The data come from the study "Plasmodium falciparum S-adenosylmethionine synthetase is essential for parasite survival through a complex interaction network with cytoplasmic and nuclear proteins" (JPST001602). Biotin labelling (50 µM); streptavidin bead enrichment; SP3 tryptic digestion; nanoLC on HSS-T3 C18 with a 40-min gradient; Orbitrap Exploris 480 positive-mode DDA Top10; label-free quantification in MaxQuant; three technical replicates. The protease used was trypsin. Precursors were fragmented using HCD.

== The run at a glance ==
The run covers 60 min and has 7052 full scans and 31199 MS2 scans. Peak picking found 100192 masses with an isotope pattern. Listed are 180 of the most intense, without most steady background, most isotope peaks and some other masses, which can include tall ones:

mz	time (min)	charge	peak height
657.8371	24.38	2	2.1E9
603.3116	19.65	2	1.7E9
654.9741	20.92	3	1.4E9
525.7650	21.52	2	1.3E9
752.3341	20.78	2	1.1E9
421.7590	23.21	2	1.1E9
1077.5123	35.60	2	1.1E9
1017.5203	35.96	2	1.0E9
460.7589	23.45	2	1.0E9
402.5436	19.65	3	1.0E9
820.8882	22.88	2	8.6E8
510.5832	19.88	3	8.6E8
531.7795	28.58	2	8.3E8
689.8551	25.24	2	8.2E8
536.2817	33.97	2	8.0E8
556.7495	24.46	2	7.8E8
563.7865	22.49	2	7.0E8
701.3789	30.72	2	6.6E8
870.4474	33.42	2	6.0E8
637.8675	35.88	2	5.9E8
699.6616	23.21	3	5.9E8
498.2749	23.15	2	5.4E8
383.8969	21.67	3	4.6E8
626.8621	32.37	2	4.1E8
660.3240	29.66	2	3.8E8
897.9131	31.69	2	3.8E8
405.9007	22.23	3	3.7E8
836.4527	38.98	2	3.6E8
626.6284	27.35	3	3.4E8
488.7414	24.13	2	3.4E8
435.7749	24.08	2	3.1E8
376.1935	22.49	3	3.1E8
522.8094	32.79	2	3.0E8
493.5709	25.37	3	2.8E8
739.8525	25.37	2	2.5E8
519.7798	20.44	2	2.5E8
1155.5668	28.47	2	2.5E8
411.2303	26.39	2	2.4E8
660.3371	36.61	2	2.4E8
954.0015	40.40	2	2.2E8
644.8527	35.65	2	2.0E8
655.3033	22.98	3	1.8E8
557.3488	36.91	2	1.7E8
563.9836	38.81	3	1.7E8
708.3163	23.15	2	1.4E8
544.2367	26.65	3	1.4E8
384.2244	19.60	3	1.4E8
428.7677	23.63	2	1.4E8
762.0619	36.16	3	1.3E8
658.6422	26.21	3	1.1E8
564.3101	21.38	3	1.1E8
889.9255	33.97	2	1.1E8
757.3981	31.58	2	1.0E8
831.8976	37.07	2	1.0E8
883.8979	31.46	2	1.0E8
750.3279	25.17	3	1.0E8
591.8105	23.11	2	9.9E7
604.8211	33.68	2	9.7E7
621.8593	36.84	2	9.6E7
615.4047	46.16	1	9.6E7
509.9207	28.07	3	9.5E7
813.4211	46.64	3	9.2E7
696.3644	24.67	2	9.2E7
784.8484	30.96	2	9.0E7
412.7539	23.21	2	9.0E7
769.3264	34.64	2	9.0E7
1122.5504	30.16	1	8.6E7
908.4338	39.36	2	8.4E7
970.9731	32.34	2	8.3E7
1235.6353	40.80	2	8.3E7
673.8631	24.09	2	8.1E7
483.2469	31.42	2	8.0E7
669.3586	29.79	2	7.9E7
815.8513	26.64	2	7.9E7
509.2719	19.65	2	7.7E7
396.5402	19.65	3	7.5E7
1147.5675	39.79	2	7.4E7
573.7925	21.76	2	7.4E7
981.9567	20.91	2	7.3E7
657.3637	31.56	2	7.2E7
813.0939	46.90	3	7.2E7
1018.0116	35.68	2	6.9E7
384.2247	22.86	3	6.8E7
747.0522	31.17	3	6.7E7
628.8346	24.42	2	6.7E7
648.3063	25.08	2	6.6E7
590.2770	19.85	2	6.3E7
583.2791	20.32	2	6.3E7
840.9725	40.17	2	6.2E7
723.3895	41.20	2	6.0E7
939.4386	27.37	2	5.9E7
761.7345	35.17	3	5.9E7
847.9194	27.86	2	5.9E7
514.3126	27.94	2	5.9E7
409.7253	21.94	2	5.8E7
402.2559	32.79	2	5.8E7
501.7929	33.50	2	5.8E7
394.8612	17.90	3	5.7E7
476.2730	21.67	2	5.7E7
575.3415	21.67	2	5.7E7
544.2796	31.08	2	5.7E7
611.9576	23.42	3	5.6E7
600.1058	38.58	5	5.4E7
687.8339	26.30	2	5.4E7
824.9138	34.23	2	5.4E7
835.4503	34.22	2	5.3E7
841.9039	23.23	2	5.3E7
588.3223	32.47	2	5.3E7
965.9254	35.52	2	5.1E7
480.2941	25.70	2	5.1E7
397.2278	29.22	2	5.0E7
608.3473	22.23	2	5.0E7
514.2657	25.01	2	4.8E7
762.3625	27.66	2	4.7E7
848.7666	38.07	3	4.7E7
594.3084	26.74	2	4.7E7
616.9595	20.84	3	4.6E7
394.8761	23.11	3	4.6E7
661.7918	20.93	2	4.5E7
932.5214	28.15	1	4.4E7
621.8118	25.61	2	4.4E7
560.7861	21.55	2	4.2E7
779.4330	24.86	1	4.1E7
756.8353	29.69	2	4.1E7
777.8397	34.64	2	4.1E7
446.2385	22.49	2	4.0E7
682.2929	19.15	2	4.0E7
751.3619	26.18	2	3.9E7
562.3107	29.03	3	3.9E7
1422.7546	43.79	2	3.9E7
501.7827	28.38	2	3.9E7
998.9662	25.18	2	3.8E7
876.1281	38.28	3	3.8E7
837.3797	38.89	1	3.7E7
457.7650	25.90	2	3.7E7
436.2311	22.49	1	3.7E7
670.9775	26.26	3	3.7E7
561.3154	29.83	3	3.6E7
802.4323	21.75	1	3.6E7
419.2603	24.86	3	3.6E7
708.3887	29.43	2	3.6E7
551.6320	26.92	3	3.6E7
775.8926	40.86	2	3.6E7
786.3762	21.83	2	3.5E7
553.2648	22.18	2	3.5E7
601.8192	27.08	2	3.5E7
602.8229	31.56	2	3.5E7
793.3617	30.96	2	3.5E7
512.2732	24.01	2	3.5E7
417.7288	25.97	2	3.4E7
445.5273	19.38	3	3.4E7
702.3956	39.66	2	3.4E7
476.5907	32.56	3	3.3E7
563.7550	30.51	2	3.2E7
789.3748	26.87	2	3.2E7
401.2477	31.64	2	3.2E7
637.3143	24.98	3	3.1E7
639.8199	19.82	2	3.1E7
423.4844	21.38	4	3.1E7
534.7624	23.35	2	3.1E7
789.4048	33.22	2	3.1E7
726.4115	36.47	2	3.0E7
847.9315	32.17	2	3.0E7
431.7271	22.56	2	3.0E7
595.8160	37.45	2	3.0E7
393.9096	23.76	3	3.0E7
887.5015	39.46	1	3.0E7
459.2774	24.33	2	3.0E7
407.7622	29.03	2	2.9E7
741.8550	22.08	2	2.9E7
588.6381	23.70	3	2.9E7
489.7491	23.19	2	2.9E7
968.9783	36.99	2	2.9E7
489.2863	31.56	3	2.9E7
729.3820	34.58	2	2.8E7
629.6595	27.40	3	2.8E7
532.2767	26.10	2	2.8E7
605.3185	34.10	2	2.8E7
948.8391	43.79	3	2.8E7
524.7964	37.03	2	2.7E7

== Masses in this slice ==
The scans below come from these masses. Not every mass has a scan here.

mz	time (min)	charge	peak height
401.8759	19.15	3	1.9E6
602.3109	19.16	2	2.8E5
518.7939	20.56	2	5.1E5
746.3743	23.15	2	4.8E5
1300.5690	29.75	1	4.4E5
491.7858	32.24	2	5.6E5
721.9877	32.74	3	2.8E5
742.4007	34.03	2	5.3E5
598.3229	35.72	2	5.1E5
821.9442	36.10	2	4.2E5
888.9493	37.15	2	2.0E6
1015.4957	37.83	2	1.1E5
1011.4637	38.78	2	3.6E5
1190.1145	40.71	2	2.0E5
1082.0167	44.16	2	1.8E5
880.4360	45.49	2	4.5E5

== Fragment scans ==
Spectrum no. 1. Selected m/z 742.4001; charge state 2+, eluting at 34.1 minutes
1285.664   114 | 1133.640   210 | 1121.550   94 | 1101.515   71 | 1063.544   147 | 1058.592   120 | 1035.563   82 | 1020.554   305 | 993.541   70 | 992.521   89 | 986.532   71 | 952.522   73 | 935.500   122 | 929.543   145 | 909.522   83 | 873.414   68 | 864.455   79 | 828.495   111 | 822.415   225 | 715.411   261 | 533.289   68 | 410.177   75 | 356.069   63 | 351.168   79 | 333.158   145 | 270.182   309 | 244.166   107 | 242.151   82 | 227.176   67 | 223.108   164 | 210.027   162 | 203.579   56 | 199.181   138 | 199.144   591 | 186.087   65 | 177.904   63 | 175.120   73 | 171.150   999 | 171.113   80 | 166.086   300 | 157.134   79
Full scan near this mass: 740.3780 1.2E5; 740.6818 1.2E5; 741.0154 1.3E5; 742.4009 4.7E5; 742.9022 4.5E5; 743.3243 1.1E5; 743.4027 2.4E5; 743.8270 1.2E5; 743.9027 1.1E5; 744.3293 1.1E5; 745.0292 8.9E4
Peptide: VVAIDLHSGQIQGF (firm)
Peak labels: y(1) 166.086, int(VA) 171.113, a(2) 171.150, int(GQ) 186.087, b(2) 199.144, y(2) 223.108, int(QI) 242.151, b(3) 270.182, y(3)-H2O 333.158, y(3) 351.168, int(HSGQ) 410.177, y(8) 873.414, b(10) 1020.554, y(10) 1101.515, b(11) 1133.640, y(12) 1285.664

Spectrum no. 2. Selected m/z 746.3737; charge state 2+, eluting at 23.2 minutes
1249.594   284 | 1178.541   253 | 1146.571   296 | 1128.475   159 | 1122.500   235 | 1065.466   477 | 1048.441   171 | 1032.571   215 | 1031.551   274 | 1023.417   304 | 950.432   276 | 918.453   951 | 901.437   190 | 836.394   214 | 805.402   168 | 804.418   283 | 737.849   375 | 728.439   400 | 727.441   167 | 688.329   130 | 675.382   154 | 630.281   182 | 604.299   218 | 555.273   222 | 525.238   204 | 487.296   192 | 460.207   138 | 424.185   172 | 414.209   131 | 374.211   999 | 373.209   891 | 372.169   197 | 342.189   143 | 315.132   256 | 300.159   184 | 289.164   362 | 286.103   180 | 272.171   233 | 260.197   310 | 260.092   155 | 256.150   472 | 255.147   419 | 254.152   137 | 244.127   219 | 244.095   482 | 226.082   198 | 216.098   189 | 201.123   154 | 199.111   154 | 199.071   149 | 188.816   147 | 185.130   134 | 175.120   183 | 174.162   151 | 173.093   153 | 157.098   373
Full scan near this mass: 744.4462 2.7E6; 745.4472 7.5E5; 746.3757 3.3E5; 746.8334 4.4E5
Peptide: VGSTDINSLNDEVK picked at isotope +1 (firm)
Peak labels: b(2) 157.098, b(5) 460.207, y(5) 604.299, y(7) 804.418, y(8)-NH3 901.437, y(8) 918.453, y(9) 1031.551, y(10) 1146.571

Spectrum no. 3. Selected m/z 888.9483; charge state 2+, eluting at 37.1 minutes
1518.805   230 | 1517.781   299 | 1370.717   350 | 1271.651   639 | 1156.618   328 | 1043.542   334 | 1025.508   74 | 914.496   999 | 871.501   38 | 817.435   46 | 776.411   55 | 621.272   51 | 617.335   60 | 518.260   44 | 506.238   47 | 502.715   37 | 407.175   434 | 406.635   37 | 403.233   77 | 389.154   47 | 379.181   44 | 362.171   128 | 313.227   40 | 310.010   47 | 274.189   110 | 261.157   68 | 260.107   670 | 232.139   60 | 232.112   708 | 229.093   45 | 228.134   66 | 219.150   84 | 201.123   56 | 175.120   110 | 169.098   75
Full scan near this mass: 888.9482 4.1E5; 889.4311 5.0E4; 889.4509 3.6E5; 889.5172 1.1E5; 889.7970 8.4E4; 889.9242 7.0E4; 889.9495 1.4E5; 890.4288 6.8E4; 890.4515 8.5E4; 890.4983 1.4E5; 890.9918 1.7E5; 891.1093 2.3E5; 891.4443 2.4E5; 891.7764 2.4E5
Peptide: C(+57.02)VFVDLEPTVVDEVR (firm)
Peak labels: y(1) 175.120, int(TV) 201.123, a(2) 232.112, b(2) 260.107, y(2) 274.189, int(FVD) 362.171, a(3) 379.181, y(3) 403.233, b(3) 407.175, b(4) 506.238, y(4) 518.260, y(5) 617.335, b(5) 621.272, y(7) 817.435, y(8) 914.496, y(9) 1043.542, y(10) 1156.618, y(11) 1271.651, y(12) 1370.717, y(13) 1517.781

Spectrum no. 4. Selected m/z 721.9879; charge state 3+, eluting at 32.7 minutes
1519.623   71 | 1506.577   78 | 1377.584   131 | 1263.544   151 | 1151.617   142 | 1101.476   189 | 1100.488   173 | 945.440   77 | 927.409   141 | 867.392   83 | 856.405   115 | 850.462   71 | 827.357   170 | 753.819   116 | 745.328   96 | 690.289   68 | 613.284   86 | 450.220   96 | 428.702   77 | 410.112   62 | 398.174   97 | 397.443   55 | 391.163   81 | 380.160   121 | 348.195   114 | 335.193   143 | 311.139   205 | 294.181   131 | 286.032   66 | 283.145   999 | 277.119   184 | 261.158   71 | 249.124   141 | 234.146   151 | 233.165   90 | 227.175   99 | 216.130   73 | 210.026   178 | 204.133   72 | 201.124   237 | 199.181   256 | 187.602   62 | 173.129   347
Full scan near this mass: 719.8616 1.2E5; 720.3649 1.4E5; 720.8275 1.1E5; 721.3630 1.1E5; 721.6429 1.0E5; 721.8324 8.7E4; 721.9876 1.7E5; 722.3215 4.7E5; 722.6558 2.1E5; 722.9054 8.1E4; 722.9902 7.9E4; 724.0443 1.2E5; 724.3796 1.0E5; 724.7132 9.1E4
Peptide: YFSLFENYEDDKYDTSK (firm)
Peak labels: int(SL-CO) 173.129, int(SL) 201.124, y(2)-H2O 216.130, int(LF-CO) 233.165, y(2) 234.146, int(FE-CO) 249.124, int(LF) 261.158, int(FE) 277.119, a(2) 283.145, b(2) 311.139, y(3) 335.193, int(FSL) 348.195, b(3)-H2O 380.160, int(FEN) 391.163, b(3) 398.174, y(7) 2+ 428.702, y(4) 450.220, y(5) 613.284, y(12) 2+ 753.819, y(13) 2+ 827.357, y(7) 856.405, y(15) 2+ 927.409, y(9) 1100.488, y(10) 1263.544, y(11) 1377.584

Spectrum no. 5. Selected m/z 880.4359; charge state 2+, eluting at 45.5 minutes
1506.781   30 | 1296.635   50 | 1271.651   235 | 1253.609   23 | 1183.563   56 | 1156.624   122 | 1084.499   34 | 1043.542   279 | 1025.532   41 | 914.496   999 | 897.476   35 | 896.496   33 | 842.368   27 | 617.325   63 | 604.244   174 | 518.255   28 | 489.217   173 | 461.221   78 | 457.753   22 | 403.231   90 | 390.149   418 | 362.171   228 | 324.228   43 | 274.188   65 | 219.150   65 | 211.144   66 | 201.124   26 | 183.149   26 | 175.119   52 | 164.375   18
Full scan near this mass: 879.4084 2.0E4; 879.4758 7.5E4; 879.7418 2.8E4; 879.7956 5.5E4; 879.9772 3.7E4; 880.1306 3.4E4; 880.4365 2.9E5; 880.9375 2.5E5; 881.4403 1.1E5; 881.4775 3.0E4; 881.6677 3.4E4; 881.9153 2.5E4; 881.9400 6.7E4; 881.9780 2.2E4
Relative to scan 3, the neutral mass is about 17.02 Da lighter. The peaks in common include that scan's y(2), y(3), y(4), y(5), y(8), y(9), y(10) and y(11). Moved by the same mass: scan 3's b(3) to 390.149, b(4) to 489.217, b(5) to 604.244.
Peptide: C(+39.99)VFVDLEPTVVDEVR (fair)
Peak labels: y(1) 175.119, int(TV) 201.124, y(2) 274.188, int(FVD) 362.171, b(3) 390.149, y(3) 403.231, y(8) 2+ 457.753, a(4) 461.221, b(4) 489.217, y(4) 518.255, b(5) 604.244, y(5) 617.325, y(8)-NH3 897.476, y(8) 914.496, y(9)-H2O 1025.532, y(9) 1043.542, y(10) 1156.624, y(11) 1271.651

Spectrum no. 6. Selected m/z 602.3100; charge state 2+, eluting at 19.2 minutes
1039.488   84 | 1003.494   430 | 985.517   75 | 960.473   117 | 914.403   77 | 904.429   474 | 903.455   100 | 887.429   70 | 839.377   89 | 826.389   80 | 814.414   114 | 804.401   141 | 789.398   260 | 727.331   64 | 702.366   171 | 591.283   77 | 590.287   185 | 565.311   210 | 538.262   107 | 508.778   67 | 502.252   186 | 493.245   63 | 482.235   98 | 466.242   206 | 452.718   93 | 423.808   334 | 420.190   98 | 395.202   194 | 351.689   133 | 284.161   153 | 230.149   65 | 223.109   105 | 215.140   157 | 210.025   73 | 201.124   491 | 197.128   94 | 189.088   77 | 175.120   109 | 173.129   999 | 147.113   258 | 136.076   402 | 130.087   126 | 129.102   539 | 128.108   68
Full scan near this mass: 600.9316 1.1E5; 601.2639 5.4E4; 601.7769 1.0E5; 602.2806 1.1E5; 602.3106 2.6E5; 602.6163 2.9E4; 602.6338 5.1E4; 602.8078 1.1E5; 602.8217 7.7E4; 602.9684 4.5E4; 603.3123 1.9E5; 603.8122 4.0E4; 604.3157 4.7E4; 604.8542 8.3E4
Peptide: SIVDSHVQYR (firm)
Peak labels: imm. Y 136.076, a(2) 173.129, y(1) 175.120, b(2) 201.124, y(5) 2+ 351.689, y(6) 2+ 395.202, y(7) 2+ 452.718, y(3) 466.242, y(8)-H2O 2+ 493.245, b(5) 502.252, y(4) 565.311, y(5) 702.366, y(6) 789.398, y(7) 904.429, y(8) 1003.494

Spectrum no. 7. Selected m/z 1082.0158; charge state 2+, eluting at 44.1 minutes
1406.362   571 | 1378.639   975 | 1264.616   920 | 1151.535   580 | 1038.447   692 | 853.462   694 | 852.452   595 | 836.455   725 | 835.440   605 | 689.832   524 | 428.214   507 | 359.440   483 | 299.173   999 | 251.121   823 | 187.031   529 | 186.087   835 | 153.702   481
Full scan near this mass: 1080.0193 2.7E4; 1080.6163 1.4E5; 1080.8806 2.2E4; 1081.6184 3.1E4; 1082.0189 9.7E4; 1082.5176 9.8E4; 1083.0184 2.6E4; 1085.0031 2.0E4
Peptide: NAIETQDEHIINFLNFMN (good)
Peak labels: b(2) 186.087, b(3) 299.173, b(4) 428.214, b(12) 2+ 689.832, b(9) 1038.447, b(10) 1151.535, b(11) 1264.616

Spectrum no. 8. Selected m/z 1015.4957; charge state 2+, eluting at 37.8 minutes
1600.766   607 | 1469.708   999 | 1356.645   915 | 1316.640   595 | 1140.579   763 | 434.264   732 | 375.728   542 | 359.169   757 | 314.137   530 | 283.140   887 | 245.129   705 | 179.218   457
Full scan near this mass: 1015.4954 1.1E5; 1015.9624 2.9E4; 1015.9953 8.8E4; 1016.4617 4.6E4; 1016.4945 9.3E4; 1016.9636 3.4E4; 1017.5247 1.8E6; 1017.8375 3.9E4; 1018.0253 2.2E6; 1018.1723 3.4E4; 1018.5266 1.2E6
Peptide: FPNAMLTDSGGFQMVSLSK (good)
Peak labels: b(2) 245.129, int(PNA) 283.140, b(3) 359.169, y(4) 434.264, y(11) 1140.579, y(13) 1356.645, y(14) 1469.708, y(15) 1600.766

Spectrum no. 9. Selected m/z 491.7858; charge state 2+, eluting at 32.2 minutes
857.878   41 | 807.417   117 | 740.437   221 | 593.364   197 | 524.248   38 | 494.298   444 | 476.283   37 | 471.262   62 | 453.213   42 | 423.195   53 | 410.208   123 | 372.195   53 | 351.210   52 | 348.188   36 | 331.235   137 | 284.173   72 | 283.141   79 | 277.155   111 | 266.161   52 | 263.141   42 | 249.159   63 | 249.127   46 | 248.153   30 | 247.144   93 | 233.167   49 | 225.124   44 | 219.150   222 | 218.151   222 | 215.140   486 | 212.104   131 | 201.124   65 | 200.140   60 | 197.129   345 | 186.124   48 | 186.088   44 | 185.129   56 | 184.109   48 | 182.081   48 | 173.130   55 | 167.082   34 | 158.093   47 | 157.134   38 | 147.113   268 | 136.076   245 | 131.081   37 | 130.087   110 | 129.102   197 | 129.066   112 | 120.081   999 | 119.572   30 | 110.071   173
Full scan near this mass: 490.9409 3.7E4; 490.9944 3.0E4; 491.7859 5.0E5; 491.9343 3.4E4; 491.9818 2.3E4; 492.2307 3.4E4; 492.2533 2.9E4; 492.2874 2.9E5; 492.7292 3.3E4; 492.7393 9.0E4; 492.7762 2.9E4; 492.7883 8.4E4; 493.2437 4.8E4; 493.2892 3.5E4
Peptide: EIFVYLAK (firm)
Peak labels: imm. F 120.081, y(1)-H2O 129.102, y(1)-NH3 130.087, imm. Y 136.076, y(1) 147.113, int(LA-CO) 157.134, int(LA) 185.129, y(2)-H2O 200.140, y(2)-NH3 201.124, a(2) 215.140, y(2) 218.151, int(FV-CO) 219.150, b(2)-H2O 225.124, int(FV) 247.144, int(YL-CO) 249.159, int(VY) 263.141, int(YL) 277.155, y(3) 331.235, b(3)-H2O 372.195, int(FVY) 410.208, b(4)-H2O 471.262, y(4) 494.298, y(5) 593.364, y(6) 740.437

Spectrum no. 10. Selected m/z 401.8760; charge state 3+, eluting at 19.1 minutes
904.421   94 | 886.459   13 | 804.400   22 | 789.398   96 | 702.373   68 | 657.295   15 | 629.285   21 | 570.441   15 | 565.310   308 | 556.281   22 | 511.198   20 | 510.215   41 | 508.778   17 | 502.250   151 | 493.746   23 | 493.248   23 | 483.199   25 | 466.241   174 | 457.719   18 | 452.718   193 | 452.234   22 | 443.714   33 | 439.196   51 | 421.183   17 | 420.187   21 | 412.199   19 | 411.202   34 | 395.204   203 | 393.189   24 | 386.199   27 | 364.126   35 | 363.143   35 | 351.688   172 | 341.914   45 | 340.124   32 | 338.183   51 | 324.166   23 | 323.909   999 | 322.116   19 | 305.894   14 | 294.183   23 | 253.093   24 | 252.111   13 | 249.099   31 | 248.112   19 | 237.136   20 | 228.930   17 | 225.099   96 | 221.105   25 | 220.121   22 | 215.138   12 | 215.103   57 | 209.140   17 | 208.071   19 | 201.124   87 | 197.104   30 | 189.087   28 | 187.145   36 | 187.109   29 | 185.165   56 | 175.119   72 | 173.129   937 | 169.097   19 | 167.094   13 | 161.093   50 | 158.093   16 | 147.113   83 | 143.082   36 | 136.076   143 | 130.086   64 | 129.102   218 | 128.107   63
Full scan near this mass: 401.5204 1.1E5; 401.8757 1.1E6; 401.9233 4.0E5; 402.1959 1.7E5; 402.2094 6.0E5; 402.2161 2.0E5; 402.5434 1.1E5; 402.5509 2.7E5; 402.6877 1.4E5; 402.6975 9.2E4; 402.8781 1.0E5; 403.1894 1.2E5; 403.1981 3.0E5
Same neutral mass as scan 6, at another charge and at about the same time. The peaks in common include scan 6's y(3), y(4), y(5), y(5) 2+, y(6), y(6) 2+, y(7) and y(7) 2+.
Peptide: SIVDSHVQYR (firm)
Peak labels: imm. Y 136.076, y(1)-NH3 158.093, a(2) 173.129, y(1) 175.119, int(VD-CO) 187.109, int(SH-CO) 197.104, b(2) 201.124, int(HV-CO) 209.140, int(VD) 215.103, int(SH) 225.099, int(HV) 237.136, int(DSH-H2O) 322.116, int(SHV) 324.166, y(2) 338.183, int(DSH) 340.124, y(5) 2+ 351.688, y(6)-H2O 2+ 386.199, y(6) 2+ 395.204, int(VDSH) 439.196, y(7)-H2O 2+ 443.714, y(7) 2+ 452.718, y(3) 466.241, y(8)-H2O 2+ 493.248, y(8)-H2O 2+ M+1 493.746, b(5) 502.250, y(4) 565.310, y(5) 702.373, y(6) 789.398, y(7) 904.421

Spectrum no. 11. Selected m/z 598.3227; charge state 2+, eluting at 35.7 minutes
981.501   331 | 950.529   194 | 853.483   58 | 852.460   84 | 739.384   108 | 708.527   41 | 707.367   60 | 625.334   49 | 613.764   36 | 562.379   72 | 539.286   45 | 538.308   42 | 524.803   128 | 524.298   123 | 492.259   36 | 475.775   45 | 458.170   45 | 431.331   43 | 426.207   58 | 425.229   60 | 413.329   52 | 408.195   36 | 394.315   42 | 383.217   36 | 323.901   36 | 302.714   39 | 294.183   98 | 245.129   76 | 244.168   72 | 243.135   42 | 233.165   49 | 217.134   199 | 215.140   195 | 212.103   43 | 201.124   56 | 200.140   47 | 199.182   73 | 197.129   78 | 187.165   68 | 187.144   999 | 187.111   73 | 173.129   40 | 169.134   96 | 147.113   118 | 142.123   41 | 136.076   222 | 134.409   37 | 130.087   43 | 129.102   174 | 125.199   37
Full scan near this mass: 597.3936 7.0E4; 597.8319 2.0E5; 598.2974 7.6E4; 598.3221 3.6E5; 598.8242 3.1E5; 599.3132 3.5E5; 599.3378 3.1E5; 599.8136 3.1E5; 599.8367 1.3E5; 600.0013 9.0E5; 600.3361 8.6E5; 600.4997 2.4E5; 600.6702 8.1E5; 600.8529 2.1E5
Peptide: TIELNSLMFK (firm)
Peak labels: y(1)-H2O 129.102, y(1)-NH3 130.087, y(1) 147.113, int(SL-CO) 173.129, a(2) 187.144, b(2)-H2O 197.129, int(SL) 201.124, b(2) 215.140, int(IE) 243.135, y(2) 294.183, y(3)-NH3 408.195, y(3) 425.229, y(4) 538.308, y(9)-NH3 2+ 539.286, y(5) 625.334, y(6) 739.384, y(7) 852.460, y(8) 981.501

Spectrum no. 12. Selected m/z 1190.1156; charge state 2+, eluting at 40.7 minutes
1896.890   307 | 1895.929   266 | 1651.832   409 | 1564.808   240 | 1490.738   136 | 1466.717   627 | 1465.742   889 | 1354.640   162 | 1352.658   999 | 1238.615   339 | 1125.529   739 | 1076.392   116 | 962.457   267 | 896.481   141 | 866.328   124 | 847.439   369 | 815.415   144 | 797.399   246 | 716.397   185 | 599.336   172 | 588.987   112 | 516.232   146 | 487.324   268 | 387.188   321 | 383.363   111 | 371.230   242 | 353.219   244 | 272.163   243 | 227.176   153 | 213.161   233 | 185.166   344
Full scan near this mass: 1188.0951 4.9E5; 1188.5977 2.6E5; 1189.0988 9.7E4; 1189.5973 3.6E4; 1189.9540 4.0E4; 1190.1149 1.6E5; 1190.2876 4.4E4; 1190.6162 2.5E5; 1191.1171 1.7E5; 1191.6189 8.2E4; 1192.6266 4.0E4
Peptide: IVTGIDESVINIYDMNDNIIK (firm)
Peak labels: a(2) 185.166, b(2) 213.161, int(II) 227.176, int(TGI) 272.163, b(4)-H2O 353.219, b(4) 371.230, int(TGID) 387.188, y(4) 487.324, b(6) 599.336, y(6) 716.397, b(8)-H2O 797.399, b(8) 815.415, y(7) 847.439, b(9)-H2O 896.481, y(8) 962.457, y(9) 1125.529, y(10) 1238.615, y(11) 1352.658, y(12) 1465.742, y(13) 1564.808, y(14) 1651.832, y(16) 1895.929

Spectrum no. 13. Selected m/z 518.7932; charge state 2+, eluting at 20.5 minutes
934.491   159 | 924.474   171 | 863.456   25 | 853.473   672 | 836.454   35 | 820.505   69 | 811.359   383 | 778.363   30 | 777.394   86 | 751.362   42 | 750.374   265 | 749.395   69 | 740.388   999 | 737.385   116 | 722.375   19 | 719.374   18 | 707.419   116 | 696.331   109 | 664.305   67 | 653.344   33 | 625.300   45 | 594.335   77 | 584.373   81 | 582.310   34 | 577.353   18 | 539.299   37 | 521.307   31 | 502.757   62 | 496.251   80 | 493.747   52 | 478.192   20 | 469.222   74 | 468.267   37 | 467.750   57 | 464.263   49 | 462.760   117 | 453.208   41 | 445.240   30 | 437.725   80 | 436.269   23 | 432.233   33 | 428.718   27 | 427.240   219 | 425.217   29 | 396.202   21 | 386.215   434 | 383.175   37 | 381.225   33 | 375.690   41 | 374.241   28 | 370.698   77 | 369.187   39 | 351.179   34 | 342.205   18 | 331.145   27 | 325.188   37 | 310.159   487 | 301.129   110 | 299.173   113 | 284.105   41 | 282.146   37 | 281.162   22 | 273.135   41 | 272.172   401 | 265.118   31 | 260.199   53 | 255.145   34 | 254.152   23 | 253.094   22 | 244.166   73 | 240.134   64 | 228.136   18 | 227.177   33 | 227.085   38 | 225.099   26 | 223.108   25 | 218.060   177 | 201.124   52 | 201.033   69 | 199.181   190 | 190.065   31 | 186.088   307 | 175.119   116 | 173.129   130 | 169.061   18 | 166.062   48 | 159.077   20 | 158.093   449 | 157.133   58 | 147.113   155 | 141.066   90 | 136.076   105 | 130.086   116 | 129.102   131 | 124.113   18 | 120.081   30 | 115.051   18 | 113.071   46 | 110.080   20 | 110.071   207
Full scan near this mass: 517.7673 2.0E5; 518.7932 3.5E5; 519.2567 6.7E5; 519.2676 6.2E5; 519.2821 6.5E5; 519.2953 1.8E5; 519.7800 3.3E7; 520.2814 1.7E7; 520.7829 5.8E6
Peptide: SLDHPNIIK (good)
Peak labels: imm. H 110.071, y(1)-H2O 129.102, y(1)-NH3 130.086, y(1) 147.113, a(2) 173.129, b(2) 201.124, y(4) 2+ 244.166, y(2) 260.199, a(4) 425.217, b(4) 453.208, y(5) 584.373, b(6) 664.305, a(7) 749.395, b(7) 777.394, y(7) 836.454

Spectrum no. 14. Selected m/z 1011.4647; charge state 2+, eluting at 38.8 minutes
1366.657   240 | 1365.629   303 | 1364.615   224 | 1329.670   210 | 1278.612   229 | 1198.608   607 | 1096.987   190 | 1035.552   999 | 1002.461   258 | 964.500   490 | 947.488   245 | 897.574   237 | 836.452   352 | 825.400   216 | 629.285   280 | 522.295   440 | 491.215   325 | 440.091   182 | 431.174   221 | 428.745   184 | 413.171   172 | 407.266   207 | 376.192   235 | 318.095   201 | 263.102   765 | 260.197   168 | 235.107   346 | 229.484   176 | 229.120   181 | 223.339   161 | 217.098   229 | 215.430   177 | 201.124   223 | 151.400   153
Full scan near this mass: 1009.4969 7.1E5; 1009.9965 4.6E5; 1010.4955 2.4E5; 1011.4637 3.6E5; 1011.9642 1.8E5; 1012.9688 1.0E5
Peptide: FDLDSDMYAQNSIDFLK (firm)
Peak labels: int(SI) 201.124, int(DL) 229.120, a(2) 235.107, y(2) 260.197, b(2) 263.102, int(DSD) 318.095, b(3) 376.192, y(3) 407.266, b(4) 491.215, y(4) 522.295, y(7) 836.452, y(8)-NH3 947.488, y(8) 964.500, p-H2O 2+ 1002.461, y(9) 1035.552, y(10) 1198.608, y(11) 1329.670

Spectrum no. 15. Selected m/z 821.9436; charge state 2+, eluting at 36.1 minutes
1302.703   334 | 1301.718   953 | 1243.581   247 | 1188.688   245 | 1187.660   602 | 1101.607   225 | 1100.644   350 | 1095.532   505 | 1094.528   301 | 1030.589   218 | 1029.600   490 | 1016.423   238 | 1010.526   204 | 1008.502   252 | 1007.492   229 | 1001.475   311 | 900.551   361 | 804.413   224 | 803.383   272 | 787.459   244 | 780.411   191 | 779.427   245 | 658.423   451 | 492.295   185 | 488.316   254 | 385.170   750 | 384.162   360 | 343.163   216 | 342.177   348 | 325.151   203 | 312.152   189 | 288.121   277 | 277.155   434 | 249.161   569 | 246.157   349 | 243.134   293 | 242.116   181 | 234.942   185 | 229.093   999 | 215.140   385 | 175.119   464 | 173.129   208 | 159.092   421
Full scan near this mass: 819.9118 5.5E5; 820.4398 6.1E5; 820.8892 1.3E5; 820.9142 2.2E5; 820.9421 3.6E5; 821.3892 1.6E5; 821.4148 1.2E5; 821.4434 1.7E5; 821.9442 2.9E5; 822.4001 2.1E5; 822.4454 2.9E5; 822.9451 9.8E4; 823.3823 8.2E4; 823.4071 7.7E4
Peptide: NNLNSAEIEGIISLR (firm)
Peak labels: y(1) 175.119, b(2) 229.093, int(SAE) 288.121, b(3)-NH3 325.151, b(3) 342.177, y(4) 488.316, y(6) 658.423, y(7) 787.459, y(8) 900.551, y(9) 1029.600, y(10) 1100.644, y(11) 1187.660, y(12) 1301.718

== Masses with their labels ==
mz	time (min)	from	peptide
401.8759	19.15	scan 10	SIVDSHVQYR
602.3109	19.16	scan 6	SIVDSHVQYR
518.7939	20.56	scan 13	SLDHPNIIK
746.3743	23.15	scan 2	VGSTDINSLNDEVK picked at isotope +1
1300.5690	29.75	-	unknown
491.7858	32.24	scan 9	EIFVYLAK
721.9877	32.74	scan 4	YFSLFENYEDDKYDTSK
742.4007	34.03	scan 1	VVAIDLHSGQIQGF
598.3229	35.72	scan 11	TIELNSLMFK
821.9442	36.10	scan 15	NNLNSAEIEGIISLR
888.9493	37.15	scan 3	C(+57.02)VFVDLEPTVVDEVR
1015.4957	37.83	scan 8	FPNAMLTDSGGFQMVSLSK
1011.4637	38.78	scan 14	FDLDSDMYAQNSIDFLK
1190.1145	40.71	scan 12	IVTGIDESVINIYDMNDNIIK
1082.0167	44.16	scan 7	NAIETQDEHIINFLNFMN
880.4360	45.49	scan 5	C(+39.99)VFVDLEPTVVDEVR (uncertain)